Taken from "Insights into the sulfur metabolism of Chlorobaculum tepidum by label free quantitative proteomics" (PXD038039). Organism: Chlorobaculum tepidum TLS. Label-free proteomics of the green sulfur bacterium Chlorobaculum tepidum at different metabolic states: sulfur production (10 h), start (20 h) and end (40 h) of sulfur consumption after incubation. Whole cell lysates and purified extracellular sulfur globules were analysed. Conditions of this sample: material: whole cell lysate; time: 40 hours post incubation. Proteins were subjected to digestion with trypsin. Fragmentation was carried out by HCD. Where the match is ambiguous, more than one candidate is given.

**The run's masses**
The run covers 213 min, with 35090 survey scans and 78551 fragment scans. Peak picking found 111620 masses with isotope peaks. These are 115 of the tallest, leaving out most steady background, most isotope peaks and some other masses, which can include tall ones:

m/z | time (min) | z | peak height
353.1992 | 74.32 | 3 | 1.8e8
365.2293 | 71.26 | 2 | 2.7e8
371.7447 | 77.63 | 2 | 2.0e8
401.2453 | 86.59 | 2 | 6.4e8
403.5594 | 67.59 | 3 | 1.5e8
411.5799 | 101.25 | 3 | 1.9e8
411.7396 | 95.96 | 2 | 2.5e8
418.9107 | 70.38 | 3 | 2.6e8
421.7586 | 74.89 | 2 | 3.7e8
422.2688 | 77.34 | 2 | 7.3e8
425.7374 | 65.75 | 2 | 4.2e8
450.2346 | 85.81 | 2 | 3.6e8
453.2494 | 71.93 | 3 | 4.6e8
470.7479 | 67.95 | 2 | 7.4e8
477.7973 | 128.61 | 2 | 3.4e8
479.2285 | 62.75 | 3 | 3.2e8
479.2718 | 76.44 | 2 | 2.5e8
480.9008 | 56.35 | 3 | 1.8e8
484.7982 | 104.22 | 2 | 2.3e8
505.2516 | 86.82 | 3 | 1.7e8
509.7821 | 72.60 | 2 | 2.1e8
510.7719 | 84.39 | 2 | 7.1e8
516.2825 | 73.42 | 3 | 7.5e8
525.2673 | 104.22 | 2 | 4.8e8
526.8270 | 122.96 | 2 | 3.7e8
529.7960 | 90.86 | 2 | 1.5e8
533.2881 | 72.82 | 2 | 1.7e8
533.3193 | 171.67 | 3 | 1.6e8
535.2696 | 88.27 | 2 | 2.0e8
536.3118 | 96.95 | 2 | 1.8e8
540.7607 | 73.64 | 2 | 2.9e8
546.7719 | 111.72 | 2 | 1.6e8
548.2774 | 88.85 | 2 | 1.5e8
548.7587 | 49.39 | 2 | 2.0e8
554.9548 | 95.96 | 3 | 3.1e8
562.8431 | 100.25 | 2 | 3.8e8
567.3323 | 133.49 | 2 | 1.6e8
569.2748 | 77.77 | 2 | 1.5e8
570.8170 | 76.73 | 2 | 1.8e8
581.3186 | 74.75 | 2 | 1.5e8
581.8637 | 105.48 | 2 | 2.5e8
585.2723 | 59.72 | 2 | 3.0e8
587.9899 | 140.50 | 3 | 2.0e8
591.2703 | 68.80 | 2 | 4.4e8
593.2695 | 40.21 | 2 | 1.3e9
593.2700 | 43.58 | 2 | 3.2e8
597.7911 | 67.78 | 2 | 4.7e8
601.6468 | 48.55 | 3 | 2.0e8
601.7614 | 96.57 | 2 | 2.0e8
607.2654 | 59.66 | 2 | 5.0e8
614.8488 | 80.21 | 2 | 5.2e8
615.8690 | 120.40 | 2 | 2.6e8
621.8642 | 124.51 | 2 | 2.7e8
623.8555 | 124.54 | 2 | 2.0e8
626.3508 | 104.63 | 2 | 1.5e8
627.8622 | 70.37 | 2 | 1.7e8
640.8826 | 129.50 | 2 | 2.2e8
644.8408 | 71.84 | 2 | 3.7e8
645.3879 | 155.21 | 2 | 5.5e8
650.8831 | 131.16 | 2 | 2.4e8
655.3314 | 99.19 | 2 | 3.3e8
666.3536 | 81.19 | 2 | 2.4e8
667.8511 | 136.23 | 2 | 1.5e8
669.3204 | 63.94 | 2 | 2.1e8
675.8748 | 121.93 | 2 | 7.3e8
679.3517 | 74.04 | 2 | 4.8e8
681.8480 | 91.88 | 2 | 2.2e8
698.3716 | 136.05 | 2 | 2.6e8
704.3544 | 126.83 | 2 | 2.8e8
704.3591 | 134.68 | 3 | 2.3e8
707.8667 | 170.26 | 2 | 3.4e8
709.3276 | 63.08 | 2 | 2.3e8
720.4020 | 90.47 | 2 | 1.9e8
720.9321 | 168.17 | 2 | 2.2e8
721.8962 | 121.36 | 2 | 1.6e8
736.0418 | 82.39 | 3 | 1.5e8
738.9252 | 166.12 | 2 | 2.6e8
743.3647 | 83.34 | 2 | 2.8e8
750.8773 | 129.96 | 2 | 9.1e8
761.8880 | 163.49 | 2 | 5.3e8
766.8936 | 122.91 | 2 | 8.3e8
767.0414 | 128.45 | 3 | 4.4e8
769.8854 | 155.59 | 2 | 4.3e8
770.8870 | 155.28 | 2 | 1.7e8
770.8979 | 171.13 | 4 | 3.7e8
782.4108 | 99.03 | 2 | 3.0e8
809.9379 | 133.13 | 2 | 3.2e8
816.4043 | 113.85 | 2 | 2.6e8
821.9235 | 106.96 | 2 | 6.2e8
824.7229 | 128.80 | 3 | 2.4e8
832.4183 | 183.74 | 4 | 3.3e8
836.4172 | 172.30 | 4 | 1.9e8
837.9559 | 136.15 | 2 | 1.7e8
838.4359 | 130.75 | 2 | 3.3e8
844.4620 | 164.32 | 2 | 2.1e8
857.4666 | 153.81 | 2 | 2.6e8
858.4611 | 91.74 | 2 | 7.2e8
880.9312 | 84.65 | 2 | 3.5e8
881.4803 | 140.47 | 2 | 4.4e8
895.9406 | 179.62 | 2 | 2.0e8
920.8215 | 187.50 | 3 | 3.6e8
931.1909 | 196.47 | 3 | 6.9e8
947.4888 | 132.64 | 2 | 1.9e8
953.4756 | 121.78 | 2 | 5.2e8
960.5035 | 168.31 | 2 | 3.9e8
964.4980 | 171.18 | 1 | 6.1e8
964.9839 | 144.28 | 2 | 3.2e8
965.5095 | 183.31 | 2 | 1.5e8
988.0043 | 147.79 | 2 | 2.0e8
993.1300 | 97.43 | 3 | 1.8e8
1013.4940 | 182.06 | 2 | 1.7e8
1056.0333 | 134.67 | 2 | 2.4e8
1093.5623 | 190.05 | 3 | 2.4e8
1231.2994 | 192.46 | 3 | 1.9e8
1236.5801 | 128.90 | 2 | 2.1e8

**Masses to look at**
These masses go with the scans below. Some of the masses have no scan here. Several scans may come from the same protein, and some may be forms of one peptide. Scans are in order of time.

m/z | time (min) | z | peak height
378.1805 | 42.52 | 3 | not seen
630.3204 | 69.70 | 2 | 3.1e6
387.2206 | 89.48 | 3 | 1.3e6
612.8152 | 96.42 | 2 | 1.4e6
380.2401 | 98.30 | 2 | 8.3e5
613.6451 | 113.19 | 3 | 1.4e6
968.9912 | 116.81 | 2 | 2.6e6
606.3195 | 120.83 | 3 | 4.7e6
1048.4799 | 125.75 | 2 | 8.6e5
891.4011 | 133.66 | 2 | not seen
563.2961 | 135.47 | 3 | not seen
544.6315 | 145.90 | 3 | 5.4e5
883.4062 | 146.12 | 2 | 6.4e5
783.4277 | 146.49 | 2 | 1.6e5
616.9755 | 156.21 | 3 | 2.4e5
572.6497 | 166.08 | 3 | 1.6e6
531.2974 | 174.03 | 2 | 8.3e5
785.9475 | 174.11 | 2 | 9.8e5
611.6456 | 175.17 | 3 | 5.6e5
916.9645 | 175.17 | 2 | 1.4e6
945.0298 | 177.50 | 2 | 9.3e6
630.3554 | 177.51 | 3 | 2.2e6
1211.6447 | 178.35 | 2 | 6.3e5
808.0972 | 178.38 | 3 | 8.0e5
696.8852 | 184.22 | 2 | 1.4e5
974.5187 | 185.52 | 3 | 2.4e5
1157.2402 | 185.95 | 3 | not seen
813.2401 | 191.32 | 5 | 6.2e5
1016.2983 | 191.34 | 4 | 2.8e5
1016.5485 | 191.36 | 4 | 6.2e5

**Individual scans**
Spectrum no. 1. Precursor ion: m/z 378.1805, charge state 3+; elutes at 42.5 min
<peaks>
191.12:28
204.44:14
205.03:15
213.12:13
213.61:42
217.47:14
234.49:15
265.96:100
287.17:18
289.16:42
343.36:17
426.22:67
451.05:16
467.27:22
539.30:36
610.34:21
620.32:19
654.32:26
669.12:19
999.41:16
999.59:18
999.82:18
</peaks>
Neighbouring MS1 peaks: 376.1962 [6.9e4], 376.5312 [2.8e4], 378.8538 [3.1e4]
Shortlist:
  M[Oxidation]LDM[Oxidation]AIHNR: confident
Protein: Lipase, putative (CT1312, Q8KCU8)
Explained peaks: 213.61 [y3++]; 289.16 [y2]; 426.22 [y3]; 539.30 [y4]; 610.34 [y5]

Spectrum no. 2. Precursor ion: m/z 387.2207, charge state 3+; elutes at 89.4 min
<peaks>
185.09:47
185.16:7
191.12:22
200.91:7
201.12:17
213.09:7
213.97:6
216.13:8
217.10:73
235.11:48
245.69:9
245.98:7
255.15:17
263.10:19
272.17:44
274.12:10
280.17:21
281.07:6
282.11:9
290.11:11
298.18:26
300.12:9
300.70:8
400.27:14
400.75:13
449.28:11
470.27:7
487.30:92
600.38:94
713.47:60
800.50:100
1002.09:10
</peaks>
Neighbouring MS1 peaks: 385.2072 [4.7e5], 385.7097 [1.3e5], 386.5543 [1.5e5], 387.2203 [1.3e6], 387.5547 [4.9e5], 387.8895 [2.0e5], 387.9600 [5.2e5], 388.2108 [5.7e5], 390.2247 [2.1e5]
Shortlist:
  FDPSLLSKPR: confident
Protein: GTPase Obg (obg, Q8KAF0)
Explained peaks: 185.09 [int. PS]; 201.12 [int. SL]; 213.09 [int. DP]; 216.13 [int. SK]; 235.11 [a2]; 255.15 [y2-NH3]; 263.10 [b2]; 272.17 [y2]; 280.17 [int. PSL-H2O]; 282.11 [int. DPS-H2O]; 298.18 [int. PSL]; 300.12 [int. DPS]; 300.70 [y5++]; 400.27 [y3]; 400.75 [y7++]; 449.28 [y8++]; 470.27 [y4-NH3]; 487.30 [y4]; 600.38 [y5]; 713.47 [y6]; 800.50 [y7]

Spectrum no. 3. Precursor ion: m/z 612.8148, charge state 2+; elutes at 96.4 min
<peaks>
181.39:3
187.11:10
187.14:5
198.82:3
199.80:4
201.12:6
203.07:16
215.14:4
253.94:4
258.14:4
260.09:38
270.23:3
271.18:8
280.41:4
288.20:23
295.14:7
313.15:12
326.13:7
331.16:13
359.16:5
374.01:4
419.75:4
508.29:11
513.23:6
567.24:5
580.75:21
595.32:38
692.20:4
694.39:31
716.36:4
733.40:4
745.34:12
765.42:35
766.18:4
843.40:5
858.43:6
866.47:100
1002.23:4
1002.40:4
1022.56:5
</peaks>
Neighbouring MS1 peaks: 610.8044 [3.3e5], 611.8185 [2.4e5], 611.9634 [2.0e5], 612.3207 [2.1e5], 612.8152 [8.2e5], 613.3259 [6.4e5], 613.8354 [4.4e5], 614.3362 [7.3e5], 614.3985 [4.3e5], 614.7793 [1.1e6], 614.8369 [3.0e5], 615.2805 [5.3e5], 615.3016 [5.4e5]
Shortlist:
  SDGVTAVSGYLR: confident
Protein: Glycosyl transferase (CT0548, Q8KEY4)
Explained peaks: 187.11 [int. VS]; 201.12 [int. VT]; 203.07 [b2]; 258.14 [int. GVT]; 260.09 [b3]; 271.18 [y2-NH3]; 288.20 [y2]; 331.16 [a4]; 359.16 [b4]; 508.29 [y4]; 513.23 [b6-H2O]; 595.32 [y5]; 694.39 [y6]; 765.42 [y7]; 866.47 [y8]; 1022.56 [y10]

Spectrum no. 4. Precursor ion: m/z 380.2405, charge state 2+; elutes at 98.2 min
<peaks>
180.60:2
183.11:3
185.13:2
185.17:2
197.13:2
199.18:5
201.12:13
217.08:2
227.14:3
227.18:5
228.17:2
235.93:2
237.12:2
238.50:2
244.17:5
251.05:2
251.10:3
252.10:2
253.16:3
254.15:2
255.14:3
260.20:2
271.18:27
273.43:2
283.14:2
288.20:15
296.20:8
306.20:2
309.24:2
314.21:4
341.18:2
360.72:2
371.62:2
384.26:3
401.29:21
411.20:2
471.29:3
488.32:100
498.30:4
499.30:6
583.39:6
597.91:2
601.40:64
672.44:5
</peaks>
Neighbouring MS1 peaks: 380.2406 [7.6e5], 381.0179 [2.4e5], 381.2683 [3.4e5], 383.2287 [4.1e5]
Shortlist:
  SALSILR: confident
Protein: Glycosyl transferase (CT0548, Q8KEY4)
Explained peaks: 183.11 [int. LS-H2O]; 185.13 [int. AL]; 199.18 [int. IL-CO]; 201.12 [int. LS]; 227.18 [int. IL]; 244.17 [a3]; 254.15 [b3-H2O]; 271.18 [y2-NH3]; 288.20 [y2]; 296.20 [int. LSI-H2O]; 314.21 [int. LSI]; 341.18 [b4-H2O]; 384.26 [y3-NH3]; 401.29 [y3]; 471.29 [y4-NH3]; 488.32 [y4]; 583.39 [y5-H2O]; 601.40 [y5]; 672.44 [y6]

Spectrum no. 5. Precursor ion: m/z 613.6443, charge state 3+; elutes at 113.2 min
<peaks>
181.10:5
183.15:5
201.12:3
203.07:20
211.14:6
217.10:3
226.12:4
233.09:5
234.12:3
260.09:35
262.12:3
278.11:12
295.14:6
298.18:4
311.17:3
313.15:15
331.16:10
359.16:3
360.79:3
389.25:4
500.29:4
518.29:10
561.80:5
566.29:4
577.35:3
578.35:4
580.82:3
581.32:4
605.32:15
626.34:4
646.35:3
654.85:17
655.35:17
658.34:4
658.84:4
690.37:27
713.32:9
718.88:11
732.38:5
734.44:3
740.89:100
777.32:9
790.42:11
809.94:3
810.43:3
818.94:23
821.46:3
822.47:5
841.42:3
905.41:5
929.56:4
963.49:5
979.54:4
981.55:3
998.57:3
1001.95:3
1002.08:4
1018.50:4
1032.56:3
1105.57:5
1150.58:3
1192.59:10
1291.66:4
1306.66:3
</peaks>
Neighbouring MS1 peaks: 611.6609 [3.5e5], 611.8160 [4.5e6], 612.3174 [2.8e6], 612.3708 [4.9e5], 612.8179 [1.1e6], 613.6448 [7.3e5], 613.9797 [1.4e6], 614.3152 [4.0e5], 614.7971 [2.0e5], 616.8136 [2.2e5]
Relative to scan 3, the neutral mass is about 614.30 Da heavier. The peaks in common include scan 3's b2, b3 and b4.
Shortlist:
  SDGVTAVSGYLRDETIR: confident
Protein: Glycosyl transferase (CT0548, Q8KEY4)
Explained peaks: 201.12 [int. VT]; 203.07 [b2]; 260.09 [b3]; 331.16 [a4]; 359.16 [b4]; 389.25 [y3]; 518.29 [y4]; 561.80 [y9++]; 605.32 [y10++]; 654.85 [y11++]; 655.35 [y11++ iso1]; 690.37 [y12++]; 732.38 [y13-NH3++]; 740.89 [y13++]; 790.42 [y14++]; 810.43 [y15-NH3++]; 818.94 [y15++]; 1105.57 [y9-NH3]; 1192.59 [y10-NH3]; 1291.66 [y11-NH3]

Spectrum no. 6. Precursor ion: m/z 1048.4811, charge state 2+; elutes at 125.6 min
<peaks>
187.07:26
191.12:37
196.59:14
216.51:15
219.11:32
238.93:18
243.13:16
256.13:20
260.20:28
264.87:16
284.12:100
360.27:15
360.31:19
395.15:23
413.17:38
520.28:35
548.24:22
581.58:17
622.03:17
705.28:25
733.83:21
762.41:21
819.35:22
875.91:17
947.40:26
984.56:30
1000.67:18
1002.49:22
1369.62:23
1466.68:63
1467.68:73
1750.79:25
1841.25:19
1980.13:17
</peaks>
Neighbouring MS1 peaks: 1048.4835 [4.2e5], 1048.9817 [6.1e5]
Shortlist:
  FAQPGEPGEEYELEMELK: probable
Protein: GTPase Obg (obg, Q8KAF0)
Explained peaks: 191.12 [a2]; 219.11 [b2]; 260.20 [y2]; 284.12 [int. PGE]; 413.17 [int. EPGE]; 520.28 [y4]; 705.28 [int. PGEEYE]; 733.83 [y12++]; 762.41 [y6]; 1369.62 [y11]; 1466.68 [y12]; 1467.68 [y12 iso1]

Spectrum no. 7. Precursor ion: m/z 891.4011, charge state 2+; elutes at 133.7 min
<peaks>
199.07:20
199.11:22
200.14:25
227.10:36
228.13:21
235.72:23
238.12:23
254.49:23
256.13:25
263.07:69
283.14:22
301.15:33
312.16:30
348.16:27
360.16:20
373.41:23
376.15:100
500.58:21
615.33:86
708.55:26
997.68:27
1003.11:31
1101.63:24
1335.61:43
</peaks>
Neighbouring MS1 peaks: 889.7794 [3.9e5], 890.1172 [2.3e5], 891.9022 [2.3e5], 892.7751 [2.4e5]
Shortlist:
  M[Oxidation]DIAPEDFTMPELEK: probable
Protein: GTPase Obg (obg, Q8KAF0)
Explained peaks: 199.07 [b2-CH4SO]; 199.11 [int. PE-CO]; 227.10 [int. PE]; 263.07 [b2]; 312.16 [b3-CH4SO]; 348.16 [a3]; 376.15 [b3]; 615.33 [y5]; 1335.61 [y11]

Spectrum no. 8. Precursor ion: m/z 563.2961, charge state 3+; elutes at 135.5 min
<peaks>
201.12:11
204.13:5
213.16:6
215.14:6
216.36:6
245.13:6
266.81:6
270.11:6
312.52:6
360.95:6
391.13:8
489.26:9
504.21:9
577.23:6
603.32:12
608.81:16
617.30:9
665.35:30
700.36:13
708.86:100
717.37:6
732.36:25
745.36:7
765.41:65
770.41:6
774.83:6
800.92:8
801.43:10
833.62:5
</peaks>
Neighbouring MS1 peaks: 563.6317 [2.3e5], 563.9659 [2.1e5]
Shortlist:
  SALSILRDDEVWQR: confident
Protein: Glycosyl transferase (CT0548, Q8KEY4)
Explained peaks: 201.12 [int. LS]; 489.26 [y3]; 608.81 [y9++]; 665.35 [y10++]; 708.86 [y11++]; 717.37 [y5]; 765.41 [y12++]; 800.92 [y13++]

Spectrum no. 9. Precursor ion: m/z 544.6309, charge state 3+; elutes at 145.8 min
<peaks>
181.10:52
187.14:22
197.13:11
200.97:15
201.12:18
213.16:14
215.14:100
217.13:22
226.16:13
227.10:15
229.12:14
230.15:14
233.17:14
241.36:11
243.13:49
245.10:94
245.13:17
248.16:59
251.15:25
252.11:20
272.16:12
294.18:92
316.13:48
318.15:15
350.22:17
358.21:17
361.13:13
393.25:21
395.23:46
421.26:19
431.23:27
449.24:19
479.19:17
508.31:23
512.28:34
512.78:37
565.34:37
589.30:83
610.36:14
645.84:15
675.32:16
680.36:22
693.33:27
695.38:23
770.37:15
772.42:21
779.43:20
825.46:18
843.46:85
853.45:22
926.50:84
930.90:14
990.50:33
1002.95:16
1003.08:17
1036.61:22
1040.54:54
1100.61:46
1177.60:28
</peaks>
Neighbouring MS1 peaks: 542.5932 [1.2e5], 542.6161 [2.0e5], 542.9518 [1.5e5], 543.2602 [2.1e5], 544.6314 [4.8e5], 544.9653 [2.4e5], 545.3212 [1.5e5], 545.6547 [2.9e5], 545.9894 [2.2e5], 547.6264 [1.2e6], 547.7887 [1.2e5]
Shortlist:
  IEVIHNFVDTAVFK: confident
Protein: Glycosyl transferase (CT0548, Q8KEY4)
Explained peaks: 197.13 [y3++]; 215.14 [a2]; 243.13 [b2]; 294.18 [y2]; 350.22 [int. VIH]; 393.25 [y3]; 565.34 [y5]; 589.30 [y10++]; 645.84 [y11++]; 680.36 [y6]; 695.38 [y12++]; 779.43 [y7]; 825.46 [a7]; 853.45 [b7]; 926.50 [y8]; 1040.54 [y9]; 1177.60 [y10]

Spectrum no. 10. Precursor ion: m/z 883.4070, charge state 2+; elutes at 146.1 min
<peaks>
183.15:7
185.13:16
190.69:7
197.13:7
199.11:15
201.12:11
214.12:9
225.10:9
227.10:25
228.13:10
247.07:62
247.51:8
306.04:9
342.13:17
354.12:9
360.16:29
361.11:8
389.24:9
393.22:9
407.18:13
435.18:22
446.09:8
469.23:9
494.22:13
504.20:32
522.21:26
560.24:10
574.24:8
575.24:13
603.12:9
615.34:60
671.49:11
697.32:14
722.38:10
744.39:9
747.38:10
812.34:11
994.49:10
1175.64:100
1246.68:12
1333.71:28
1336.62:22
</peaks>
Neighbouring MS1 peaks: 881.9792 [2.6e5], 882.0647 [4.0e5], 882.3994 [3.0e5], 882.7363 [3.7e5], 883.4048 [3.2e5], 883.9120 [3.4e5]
Relative to scan 7, this peptide measures about 15.99 Da lighter. Recurring here: scan 7's y5. Moved by the same mass: that scan's b2 to 247.07, b3 to 360.16.
Shortlist:
  MDIAPEDFTMPELEK: probable
Protein: GTPase Obg (obg, Q8KAF0)
Explained peaks: 247.07 [b2]; 342.13 [int. PED]; 360.16 [b3]; 389.24 [y3]; 469.23 [int. PELE]; 615.34 [y5]; 994.49 [y8]

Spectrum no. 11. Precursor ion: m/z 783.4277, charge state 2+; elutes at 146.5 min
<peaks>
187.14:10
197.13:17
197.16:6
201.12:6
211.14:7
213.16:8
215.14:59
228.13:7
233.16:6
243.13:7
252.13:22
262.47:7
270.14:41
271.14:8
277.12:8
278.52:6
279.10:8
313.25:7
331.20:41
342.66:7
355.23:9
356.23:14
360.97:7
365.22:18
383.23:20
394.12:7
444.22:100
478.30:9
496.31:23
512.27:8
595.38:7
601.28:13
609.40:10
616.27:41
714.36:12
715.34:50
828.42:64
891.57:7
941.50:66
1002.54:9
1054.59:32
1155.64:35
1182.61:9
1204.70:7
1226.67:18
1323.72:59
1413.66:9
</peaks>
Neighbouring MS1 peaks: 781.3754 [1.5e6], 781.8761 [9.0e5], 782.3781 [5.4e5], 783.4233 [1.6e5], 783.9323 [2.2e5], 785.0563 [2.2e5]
Shortlist:
  EIPATLLLVGDGPDR: confident
Protein: Glycosyl transferase (CT0548, Q8KEY4)
Explained peaks: 211.14 [int. IP]; 213.16 [int. LV]; 215.14 [a2]; 243.13 [b2]; 252.13 [int. PAT-H2O]; 270.14 [int. PAT]; 383.23 [int. IPAT]; 444.22 [y4]; 496.31 [int. PATLL]; 512.27 [b5]; 609.40 [int. PATLLL]; 616.27 [y6]; 715.34 [y7]; 828.42 [y8]; 941.50 [y9]; 1054.59 [y10]; 1155.64 [y11]; 1226.67 [y12]; 1323.72 [y13]

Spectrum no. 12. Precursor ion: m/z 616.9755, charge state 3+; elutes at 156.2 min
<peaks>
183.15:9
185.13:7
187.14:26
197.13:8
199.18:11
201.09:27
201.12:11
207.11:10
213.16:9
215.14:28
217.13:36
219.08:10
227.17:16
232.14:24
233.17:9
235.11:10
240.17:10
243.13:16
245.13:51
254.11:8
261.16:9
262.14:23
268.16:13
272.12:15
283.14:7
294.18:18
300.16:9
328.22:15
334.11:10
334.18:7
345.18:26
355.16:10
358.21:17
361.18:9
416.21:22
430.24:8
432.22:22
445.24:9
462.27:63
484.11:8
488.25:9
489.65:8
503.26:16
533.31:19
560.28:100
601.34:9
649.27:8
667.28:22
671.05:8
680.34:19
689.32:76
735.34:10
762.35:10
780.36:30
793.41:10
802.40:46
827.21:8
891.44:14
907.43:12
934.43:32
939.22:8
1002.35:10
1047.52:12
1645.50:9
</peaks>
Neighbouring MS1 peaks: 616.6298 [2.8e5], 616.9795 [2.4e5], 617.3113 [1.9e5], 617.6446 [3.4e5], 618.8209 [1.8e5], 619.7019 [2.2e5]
Shortlist:
  SFVM[Oxidation]ADIPGIIEGAAEGR: confident
Protein: GTPase Obg (obg, Q8KAF0)
Explained peaks: 207.11 [a2]; 232.14 [y2]; 235.11 [b2]; 254.11 [int. AAE-H2O]; 268.16 [int. IPG]; 272.12 [int. AAE]; 300.16 [int. ADI]; 334.11 [int. M[Oxidation]AD]; 334.18 [b3]; 361.18 [y3]; 432.22 [y4]; 488.25 [b5-CH4SO]; 503.26 [y5]; 560.28 [y6]; 649.27 [b6-H2O]; 667.28 [b6]; 689.32 [y7]; 762.35 [b7-H2O]; 780.36 [b7]; 802.40 [y8]; 934.43 [b9]; 1047.52 [b10]

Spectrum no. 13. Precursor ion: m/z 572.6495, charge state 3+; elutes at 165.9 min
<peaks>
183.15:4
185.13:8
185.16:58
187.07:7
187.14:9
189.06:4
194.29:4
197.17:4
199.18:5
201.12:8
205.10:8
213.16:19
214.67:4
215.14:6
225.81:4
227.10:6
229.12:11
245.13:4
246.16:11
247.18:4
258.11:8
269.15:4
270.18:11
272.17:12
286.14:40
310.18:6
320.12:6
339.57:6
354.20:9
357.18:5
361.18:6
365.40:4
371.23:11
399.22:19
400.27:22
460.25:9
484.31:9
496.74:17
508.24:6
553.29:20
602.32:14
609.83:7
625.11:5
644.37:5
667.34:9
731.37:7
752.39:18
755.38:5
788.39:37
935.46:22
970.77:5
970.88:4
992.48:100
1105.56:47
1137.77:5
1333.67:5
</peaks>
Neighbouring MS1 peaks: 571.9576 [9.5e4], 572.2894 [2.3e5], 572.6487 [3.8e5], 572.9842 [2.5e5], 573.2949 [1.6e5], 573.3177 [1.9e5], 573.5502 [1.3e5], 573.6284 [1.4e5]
Shortlist:
  VLGLDLLGFGESDKPR: confident
Protein: Lipase, putative (CT1312, Q8KCU8)
Explained peaks: 185.16 [a2]; 187.07 [int. GE]; 201.12 [int. LD-CO]; 205.10 [int. GF]; 213.16 [b2]; 229.12 [int. LD]; 270.18 [b3]; 272.17 [y2]; 286.14 [int. GLD]; 357.18 [y6-H2O++]; 399.22 [int. LGLD]; 400.27 [y3]; 496.74 [y9++]; 553.29 [y10++]; 602.32 [y5]; 609.83 [y11++]; 667.34 [y12++]; 731.37 [y6]; 752.39 [y14++]; 788.39 [y7]; 935.46 [y8]; 992.48 [y9]; 1105.56 [y10]; 1333.67 [y12]

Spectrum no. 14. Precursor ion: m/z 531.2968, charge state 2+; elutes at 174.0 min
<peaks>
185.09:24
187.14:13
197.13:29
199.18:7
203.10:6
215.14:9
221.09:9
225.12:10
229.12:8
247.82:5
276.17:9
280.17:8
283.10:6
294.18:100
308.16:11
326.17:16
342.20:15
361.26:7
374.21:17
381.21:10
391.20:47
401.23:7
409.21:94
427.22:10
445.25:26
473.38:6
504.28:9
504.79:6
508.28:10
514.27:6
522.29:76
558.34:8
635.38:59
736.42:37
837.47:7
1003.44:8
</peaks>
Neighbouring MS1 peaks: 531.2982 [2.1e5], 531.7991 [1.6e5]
Shortlist:
  [Gln->pyro-Glu]-QLTTLLDFK: confident
Protein: GTPase Obg (obg, Q8KAF0)
Explained peaks: 185.09 [int. TT-H2O]; 187.14 [int. LT-CO]; 197.13 [a2]; 203.10 [int. TT]; 215.14 [int. LT]; 225.12 [b2]; 229.12 [int. LD]; 276.17 [y2-H2O]; 294.18 [y2]; 308.16 [b3-H2O]; 326.17 [b3]; 342.20 [int. LLD]; 391.20 [y3-H2O]; 409.21 [y3]; 427.22 [b4]; 504.28 [y4-H2O]; 522.29 [y4]; 635.38 [y5]; 736.42 [y6]; 837.47 [y7]

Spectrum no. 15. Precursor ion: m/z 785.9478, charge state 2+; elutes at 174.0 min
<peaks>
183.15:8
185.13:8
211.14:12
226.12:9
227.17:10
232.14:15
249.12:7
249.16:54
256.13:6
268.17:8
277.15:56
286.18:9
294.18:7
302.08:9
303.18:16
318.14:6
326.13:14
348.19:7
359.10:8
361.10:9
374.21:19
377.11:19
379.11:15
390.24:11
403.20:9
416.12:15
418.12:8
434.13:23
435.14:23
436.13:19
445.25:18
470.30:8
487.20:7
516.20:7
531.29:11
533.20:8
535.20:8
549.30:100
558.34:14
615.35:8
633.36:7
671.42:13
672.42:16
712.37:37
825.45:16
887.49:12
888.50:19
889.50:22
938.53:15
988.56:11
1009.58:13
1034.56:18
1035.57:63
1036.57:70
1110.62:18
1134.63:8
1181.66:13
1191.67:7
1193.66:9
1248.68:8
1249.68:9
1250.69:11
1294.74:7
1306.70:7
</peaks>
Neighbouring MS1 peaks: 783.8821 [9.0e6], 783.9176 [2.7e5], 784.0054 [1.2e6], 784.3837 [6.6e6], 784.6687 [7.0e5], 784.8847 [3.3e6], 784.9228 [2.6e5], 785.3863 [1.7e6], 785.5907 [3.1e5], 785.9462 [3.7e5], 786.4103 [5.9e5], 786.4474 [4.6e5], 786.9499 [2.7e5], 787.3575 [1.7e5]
Shortlist:
  YLLATALLYPGTFK: confident
Protein: Lipase, putative (CT1312, Q8KCU8)
Explained peaks: 249.16 [a2]; 256.13 [int. PGT]; 268.17 [int. LAT-H2O]; 277.15 [b2]; 286.18 [int. LAT]; 294.18 [y2]; 318.14 [int. YPG]; 390.24 [b3]; 403.20 [int. PGTF]; 531.29 [y5-H2O]; 549.30 [y5]; 615.35 [b6-H2O]; 633.36 [b6]; 712.37 [y6]; 825.45 [y7]; 938.53 [y8]; 1009.58 [y9]; 1110.62 [y10]; 1181.66 [y11]; 1294.74 [y12]

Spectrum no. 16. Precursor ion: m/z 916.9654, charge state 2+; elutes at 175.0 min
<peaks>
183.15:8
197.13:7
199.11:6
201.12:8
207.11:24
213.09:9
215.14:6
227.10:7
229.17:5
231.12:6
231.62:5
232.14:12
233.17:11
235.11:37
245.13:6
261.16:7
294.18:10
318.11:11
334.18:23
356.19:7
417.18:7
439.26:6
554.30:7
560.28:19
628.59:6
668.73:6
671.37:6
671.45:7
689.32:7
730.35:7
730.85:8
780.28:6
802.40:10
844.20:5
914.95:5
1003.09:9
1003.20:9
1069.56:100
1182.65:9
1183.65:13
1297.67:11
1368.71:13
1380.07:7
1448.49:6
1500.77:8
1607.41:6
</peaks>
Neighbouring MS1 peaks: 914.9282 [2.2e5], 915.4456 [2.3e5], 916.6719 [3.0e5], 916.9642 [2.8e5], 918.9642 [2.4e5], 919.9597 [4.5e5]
Against scan 12, the neutral mass is about 15.99 Da lighter. Recurring here: that scan's b2, b3, y2, y6, y7 and y8.
Shortlist:
  SFVMADIPGIIEGAAEGR: confident
Protein: GTPase Obg (obg, Q8KAF0)
Explained peaks: 207.11 [a2]; 231.12 [int. VM]; 232.14 [y2]; 235.11 [b2]; 318.11 [int. MAD]; 334.18 [b3]; 417.18 [int. VMAD]; 560.28 [y6]; 689.32 [y7]; 802.40 [y8]; 1069.56 [y11]; 1182.65 [y12]; 1183.65 [y12 iso1]; 1297.67 [y13]; 1368.71 [y14]

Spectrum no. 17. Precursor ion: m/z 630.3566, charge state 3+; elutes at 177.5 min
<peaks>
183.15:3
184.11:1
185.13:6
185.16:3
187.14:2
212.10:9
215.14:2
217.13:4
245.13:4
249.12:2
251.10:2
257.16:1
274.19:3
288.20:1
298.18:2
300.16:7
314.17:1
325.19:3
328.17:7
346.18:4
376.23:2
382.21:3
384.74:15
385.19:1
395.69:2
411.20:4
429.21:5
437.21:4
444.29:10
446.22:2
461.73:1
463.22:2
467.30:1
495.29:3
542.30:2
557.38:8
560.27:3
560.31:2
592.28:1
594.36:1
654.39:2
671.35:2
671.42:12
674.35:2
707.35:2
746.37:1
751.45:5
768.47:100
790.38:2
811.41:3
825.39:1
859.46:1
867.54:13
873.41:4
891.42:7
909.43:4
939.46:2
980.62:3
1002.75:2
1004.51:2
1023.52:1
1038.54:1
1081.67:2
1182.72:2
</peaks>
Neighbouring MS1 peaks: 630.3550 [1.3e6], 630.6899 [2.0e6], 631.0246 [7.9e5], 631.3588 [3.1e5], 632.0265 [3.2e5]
Shortlist:
  IADYPFTTLVPNLGIVR: confident
Protein: GTPase Obg (obg, Q8KAF0)
Explained peaks: 184.11 [int. PN-CO]; 185.13 [b2]; 187.14 [int. TL-CO]; 212.10 [int. PN]; 215.14 [int. TL]; 217.13 [int. PF-CO]; 245.13 [int. PF]; 249.12 [int. FT]; 257.16 [y2-NH3]; 274.19 [y2]; 300.16 [b3]; 325.19 [int. PNL]; 328.17 [int. PFT-H2O]; 346.18 [int. PFT]; 376.23 [y7-NH3++]; 382.21 [int. PNLG]; 384.74 [y7++]; 444.29 [y4]; 463.22 [b4]; 495.29 [int. PNLGI]; 557.38 [y5]; 560.27 [b5]; 594.36 [int. PNLGIV]; 654.39 [y6-NH3]; 671.42 [y6]; 751.45 [y7-NH3]; 768.47 [y7]; 790.38 [b7-H2O]; 867.54 [y8]; 891.42 [b8-H2O]; 909.43 [b8]; 980.62 [y9]; 1004.51 [b9-H2O]; 1081.67 [y10]; 1182.72 [y11]

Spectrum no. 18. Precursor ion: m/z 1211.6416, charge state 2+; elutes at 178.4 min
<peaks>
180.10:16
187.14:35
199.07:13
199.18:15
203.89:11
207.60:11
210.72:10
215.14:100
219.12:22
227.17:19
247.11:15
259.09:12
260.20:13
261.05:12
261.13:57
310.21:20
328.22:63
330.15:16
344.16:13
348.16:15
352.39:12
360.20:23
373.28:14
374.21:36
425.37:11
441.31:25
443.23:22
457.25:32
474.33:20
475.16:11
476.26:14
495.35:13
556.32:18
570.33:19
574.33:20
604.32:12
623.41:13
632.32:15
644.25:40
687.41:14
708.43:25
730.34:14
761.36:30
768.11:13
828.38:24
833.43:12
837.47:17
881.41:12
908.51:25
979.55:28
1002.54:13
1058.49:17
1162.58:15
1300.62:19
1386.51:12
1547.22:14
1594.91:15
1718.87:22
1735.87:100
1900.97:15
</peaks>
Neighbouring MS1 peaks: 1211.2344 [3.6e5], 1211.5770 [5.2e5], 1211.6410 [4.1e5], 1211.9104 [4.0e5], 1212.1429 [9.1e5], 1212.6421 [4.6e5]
Shortlist:
  TLLIM[Oxidation]VPSNTEDIAAEYATLLK: confident
Protein: GTPase Obg (obg, Q8KAF0)
Explained peaks: 187.14 [a2]; 199.18 [int. LL-CO]; 215.14 [b2]; 219.12 [int. M[Oxidation]V-CO]; 227.17 [int. LL]; 247.11 [int. M[Oxidation]V]; 260.20 [y2]; 261.13 [int. IM[Oxidation]]; 310.21 [b3-H2O]; 328.22 [b3]; 344.16 [int. M[Oxidation]VP]; 360.20 [int. IM[Oxidation]V]; 373.28 [y3]; 374.21 [int. LIM[Oxidation]]; 441.31 [b4]; 457.25 [int. IM[Oxidation]VP]; 474.33 [y4]; 570.33 [b5-H2O]; 623.41 [b6-CH4SO]; 644.25 [int. PSNTED]; 687.41 [b6]; 708.43 [y6]; 837.47 [y7]; 908.51 [y8]; 979.55 [y9]; 1718.87 [y16-NH3]; 1735.87 [y16]

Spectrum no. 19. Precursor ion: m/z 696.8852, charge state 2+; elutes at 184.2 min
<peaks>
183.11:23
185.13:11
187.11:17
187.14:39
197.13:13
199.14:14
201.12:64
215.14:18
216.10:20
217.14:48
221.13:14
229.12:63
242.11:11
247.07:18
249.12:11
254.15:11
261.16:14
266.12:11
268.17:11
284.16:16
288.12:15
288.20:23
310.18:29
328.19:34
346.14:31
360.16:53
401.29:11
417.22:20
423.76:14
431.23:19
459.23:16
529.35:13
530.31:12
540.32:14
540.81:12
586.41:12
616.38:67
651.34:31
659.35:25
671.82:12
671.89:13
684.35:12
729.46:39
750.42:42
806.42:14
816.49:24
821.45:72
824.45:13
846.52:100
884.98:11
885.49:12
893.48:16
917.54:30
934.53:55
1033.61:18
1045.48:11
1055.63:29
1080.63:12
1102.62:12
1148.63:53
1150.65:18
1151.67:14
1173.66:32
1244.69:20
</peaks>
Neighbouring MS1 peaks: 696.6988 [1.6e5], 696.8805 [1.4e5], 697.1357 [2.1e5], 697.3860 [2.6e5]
Shortlist:
  IMDVLAVFESIR: probable
Protein: Glycosyl transferase (CT0548, Q8KEY4)
Explained peaks: 217.14 [a2]; 288.20 [y2]; 328.19 [int. DVL]; 346.14 [int. MDV]; 360.16 [b3]; 431.23 [a4]; 459.23 [b4]; 651.34 [y5]; 750.42 [y6]; 821.45 [y7]; 934.53 [y8]; 1033.61 [y9]; 1148.63 [y10]

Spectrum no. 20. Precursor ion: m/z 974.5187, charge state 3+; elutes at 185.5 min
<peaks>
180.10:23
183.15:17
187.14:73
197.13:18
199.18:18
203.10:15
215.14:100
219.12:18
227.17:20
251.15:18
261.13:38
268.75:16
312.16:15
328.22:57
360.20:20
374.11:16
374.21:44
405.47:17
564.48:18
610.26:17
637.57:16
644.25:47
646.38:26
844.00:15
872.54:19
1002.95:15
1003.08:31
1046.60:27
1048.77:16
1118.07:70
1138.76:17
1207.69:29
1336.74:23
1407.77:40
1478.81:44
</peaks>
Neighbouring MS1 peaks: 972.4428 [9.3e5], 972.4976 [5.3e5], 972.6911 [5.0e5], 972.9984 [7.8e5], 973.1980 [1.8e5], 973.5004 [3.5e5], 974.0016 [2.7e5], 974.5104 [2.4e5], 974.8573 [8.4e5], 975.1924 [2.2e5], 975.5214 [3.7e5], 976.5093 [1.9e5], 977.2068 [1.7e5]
Relative to scan 18, this peptide measures about 499.27 Da heavier. Shared peaks include scan 18's b2 and b3. Moved by the same mass: scan 18's y3 to 872.54 (y7 here), y6 to 1207.69 (y10 here), y7 to 1336.74 (y11 here), y8 to 1407.77 (y12 here), y9 to 1478.81 (y13 here).
Shortlist:
  TLLIM[Oxidation]VPSNTEDIAAEYATLLKELEK: probable
Protein: GTPase Obg (obg, Q8KAF0)
Explained peaks: 187.14 [a2]; 197.13 [b2-H2O]; 199.18 [int. LL-CO]; 215.14 [b2]; 227.17 [int. LL]; 261.13 [int. IM[Oxidation]]; 328.22 [b3]; 360.20 [int. IM[Oxidation]V]; 374.21 [int. LIM[Oxidation]]; 644.25 [int. PSNTED]; 646.38 [y5]; 872.54 [y7]; 1118.07 [y20++]; 1207.69 [y10]; 1336.74 [y11]; 1407.77 [y12]; 1478.81 [y13]

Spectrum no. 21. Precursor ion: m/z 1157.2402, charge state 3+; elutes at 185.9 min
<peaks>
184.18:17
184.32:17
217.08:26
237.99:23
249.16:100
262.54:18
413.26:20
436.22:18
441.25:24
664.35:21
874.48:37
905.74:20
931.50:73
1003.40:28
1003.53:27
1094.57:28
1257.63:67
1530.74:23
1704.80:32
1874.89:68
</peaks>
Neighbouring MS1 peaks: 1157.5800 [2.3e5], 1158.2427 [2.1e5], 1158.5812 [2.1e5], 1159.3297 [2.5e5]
Shortlist:
  YIDTGGNAPVMLLLHGISSSADYYGPSMSLLAR: possible
Protein: Lipase, putative (CT1312, Q8KCU8), if the peptide is right
Explained peaks: 217.08 [int. DT]; 249.16 [a2]; 441.25 [int. PVML]; 874.48 [y8]; 931.50 [y9]; 1094.57 [y10]; 1257.63 [y11]; 1530.74 [y14]; 1704.80 [y16]; 1874.89 [y18]

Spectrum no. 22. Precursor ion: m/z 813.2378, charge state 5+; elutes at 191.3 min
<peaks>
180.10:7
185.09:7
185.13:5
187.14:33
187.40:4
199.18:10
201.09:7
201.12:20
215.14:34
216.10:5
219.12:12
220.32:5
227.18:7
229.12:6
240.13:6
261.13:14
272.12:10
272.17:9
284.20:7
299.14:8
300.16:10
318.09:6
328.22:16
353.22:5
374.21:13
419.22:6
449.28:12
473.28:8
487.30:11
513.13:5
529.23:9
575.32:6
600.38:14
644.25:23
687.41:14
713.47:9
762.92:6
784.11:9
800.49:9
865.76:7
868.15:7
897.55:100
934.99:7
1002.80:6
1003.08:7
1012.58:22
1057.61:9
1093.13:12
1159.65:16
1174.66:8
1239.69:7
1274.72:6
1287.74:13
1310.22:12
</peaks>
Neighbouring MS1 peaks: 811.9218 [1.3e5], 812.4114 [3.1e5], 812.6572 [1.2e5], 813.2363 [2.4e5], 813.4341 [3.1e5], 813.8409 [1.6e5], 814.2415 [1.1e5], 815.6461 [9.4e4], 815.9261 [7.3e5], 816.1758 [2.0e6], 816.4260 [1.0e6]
Compared with scan 18, the neutral mass is about 1639.88 Da heavier. The peaks in common include scan 18's b2, b3 and b6.
Shortlist:
  TLLIM[Oxidation]VPSNTEDIAAEYATLLKELEKFDPSLLSKPR: probable
Protein: GTPase Obg (obg, Q8KAF0)
Explained peaks: 185.09 [int. PS]; 185.13 [int. IA]; 187.14 [a2]; 199.18 [int. LL-CO]; 201.09 [int. AE]; 201.12 [int. SL]; 215.14 [b2]; 216.10 [int. NT]; 227.18 [int. LL]; 229.12 [int. DI]; 261.13 [int. IM[Oxidation]]; 272.12 [int. AAE]; 272.17 [y2]; 299.14 [int. PSN]; 300.16 [int. DIA]; 328.22 [b3]; 374.21 [int. LIM[Oxidation]]; 449.28 [y8++]; 487.30 [y4]; 529.23 [int. PSNTE]; 600.38 [y5]; 644.25 [int. PSNTED]; 687.41 [b6]; 713.47 [y6]; 897.55 [y8]; 1012.58 [y9]; 1057.61 [y18++]; 1093.13 [y19++]; 1159.65 [y10]; 1174.66 [y20++]; 1287.74 [y11]; 1310.22 [y23++]

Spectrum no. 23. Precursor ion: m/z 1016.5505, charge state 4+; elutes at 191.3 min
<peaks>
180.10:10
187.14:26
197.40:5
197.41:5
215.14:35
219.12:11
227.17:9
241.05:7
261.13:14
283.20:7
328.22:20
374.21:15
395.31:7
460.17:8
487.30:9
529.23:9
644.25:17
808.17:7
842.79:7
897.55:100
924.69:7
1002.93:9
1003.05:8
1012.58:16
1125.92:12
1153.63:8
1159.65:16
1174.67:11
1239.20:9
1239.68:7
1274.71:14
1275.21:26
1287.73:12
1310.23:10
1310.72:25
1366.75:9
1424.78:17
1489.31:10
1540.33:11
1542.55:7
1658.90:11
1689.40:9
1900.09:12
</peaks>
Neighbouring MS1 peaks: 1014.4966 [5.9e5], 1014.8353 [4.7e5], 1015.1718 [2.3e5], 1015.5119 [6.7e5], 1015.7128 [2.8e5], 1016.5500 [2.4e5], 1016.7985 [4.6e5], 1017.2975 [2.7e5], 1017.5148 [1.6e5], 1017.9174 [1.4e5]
Shortlist:
  TLLIM[Oxidation]VPSNTEDIAAEYATLLKELEKFDPSLLSKPR picked at isotope +1: probable
Protein: GTPase Obg (obg, Q8KAF0)
Explained peaks: 187.14 [a2]; 215.14 [b2]; 227.17 [int. LL]; 261.13 [int. IM[Oxidation]]; 328.22 [b3]; 374.21 [int. LIM[Oxidation]]; 460.17 [int. NTED]; 487.30 [y4]; 529.23 [int. PSNTE]; 644.25 [int. PSNTED]; 897.55 [y8]; 1012.58 [y9]; 1125.92 [y30+++]; 1159.65 [y10]; 1174.67 [y20++]; 1239.20 [y21++]; 1274.71 [y22++]; 1275.21 [y22++ iso1]; 1287.73 [y11]; 1310.23 [y23++]; 1310.72 [y23++ iso1]; 1366.75 [y24++]; 1658.90 [y14]; 1900.09 [y16]

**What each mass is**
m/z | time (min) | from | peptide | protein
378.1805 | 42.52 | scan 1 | M[Oxidation]LDM[Oxidation]AIHNR | Lipase, putative (Q8KCU8)
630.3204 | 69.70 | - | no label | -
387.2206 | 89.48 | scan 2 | FDPSLLSKPR | obg
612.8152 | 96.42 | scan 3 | SDGVTAVSGYLR | Glycosyl transferase (Q8KEY4)
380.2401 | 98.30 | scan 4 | SALSILR | Glycosyl transferase (Q8KEY4)
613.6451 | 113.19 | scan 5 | SDGVTAVSGYLRDETIR | Glycosyl transferase (Q8KEY4)
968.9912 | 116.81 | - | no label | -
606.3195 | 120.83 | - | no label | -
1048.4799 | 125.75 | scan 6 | FAQPGEPGEEYELEMELK | obg
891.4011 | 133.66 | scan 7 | M[Oxidation]DIAPEDFTMPELEK | obg
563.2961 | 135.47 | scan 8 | SALSILRDDEVWQR | Glycosyl transferase (Q8KEY4)
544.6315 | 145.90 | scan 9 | IEVIHNFVDTAVFK | Glycosyl transferase (Q8KEY4)
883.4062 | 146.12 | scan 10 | MDIAPEDFTMPELEK | obg
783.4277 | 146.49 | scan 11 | EIPATLLLVGDGPDR | Glycosyl transferase (Q8KEY4)
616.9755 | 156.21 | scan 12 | SFVM[Oxidation]ADIPGIIEGAAEGR | obg
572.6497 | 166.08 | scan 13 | VLGLDLLGFGESDKPR | Lipase, putative (Q8KCU8)
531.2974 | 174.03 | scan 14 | [Gln->pyro-Glu]-QLTTLLDFK | obg
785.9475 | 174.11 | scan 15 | YLLATALLYPGTFK | Lipase, putative (Q8KCU8)
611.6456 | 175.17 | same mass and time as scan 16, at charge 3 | SFVMADIPGIIEGAAEGR | obg
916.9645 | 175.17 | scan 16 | SFVMADIPGIIEGAAEGR | obg
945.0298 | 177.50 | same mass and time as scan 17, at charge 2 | IADYPFTTLVPNLGIVR | obg
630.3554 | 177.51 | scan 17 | IADYPFTTLVPNLGIVR | obg
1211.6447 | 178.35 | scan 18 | TLLIM[Oxidation]VPSNTEDIAAEYATLLK | obg
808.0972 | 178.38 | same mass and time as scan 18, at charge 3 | TLLIM[Oxidation]VPSNTEDIAAEYATLLK | obg
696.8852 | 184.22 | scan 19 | IMDVLAVFESIR | Glycosyl transferase (Q8KEY4)
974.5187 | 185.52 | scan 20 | TLLIM[Oxidation]VPSNTEDIAAEYATLLKELEK | obg
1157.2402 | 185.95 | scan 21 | YIDTGGNAPVMLLLHGISSSADYYGPSMSLLAR (uncertain) | Lipase, putative (Q8KCU8), if the peptide is right
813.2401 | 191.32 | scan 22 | TLLIM[Oxidation]VPSNTEDIAAEYATLLKELEKFDPSLLSKPR | obg
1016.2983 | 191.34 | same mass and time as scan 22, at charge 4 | TLLIM[Oxidation]VPSNTEDIAAEYATLLKELEKFDPSLLSKPR | obg
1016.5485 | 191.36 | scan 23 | TLLIM[Oxidation]VPSNTEDIAAEYATLLKELEKFDPSLLSKPR picked at isotope +1 | obg

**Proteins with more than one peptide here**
- Scans 1, 13 and 15: 3 peptides of Lipase, putative (CT1312, Q8KCU8). These scans cover residues 53-68, 107-120 and 162-170 of its 283 residues. Scan 21 may belong here too.
- Scans 2, 6, 7, 10, 12, 14, 16, 17, 18, 20, 22 and 23: 9 peptides of GTPase Obg (obg, Q8KAF0). These scans cover residues 52-60, 140-157, 186-202, 208-225, 240-275 and 282-296 of its 335 residues.
- Scans 3, 4, 5, 8, 9, 11 and 19: 7 peptides of Glycosyl transferase (CT0548, Q8KEY4). These scans cover residues 153-169, 177-190, 219-230, 232-246 and 336-349 of its 387 residues.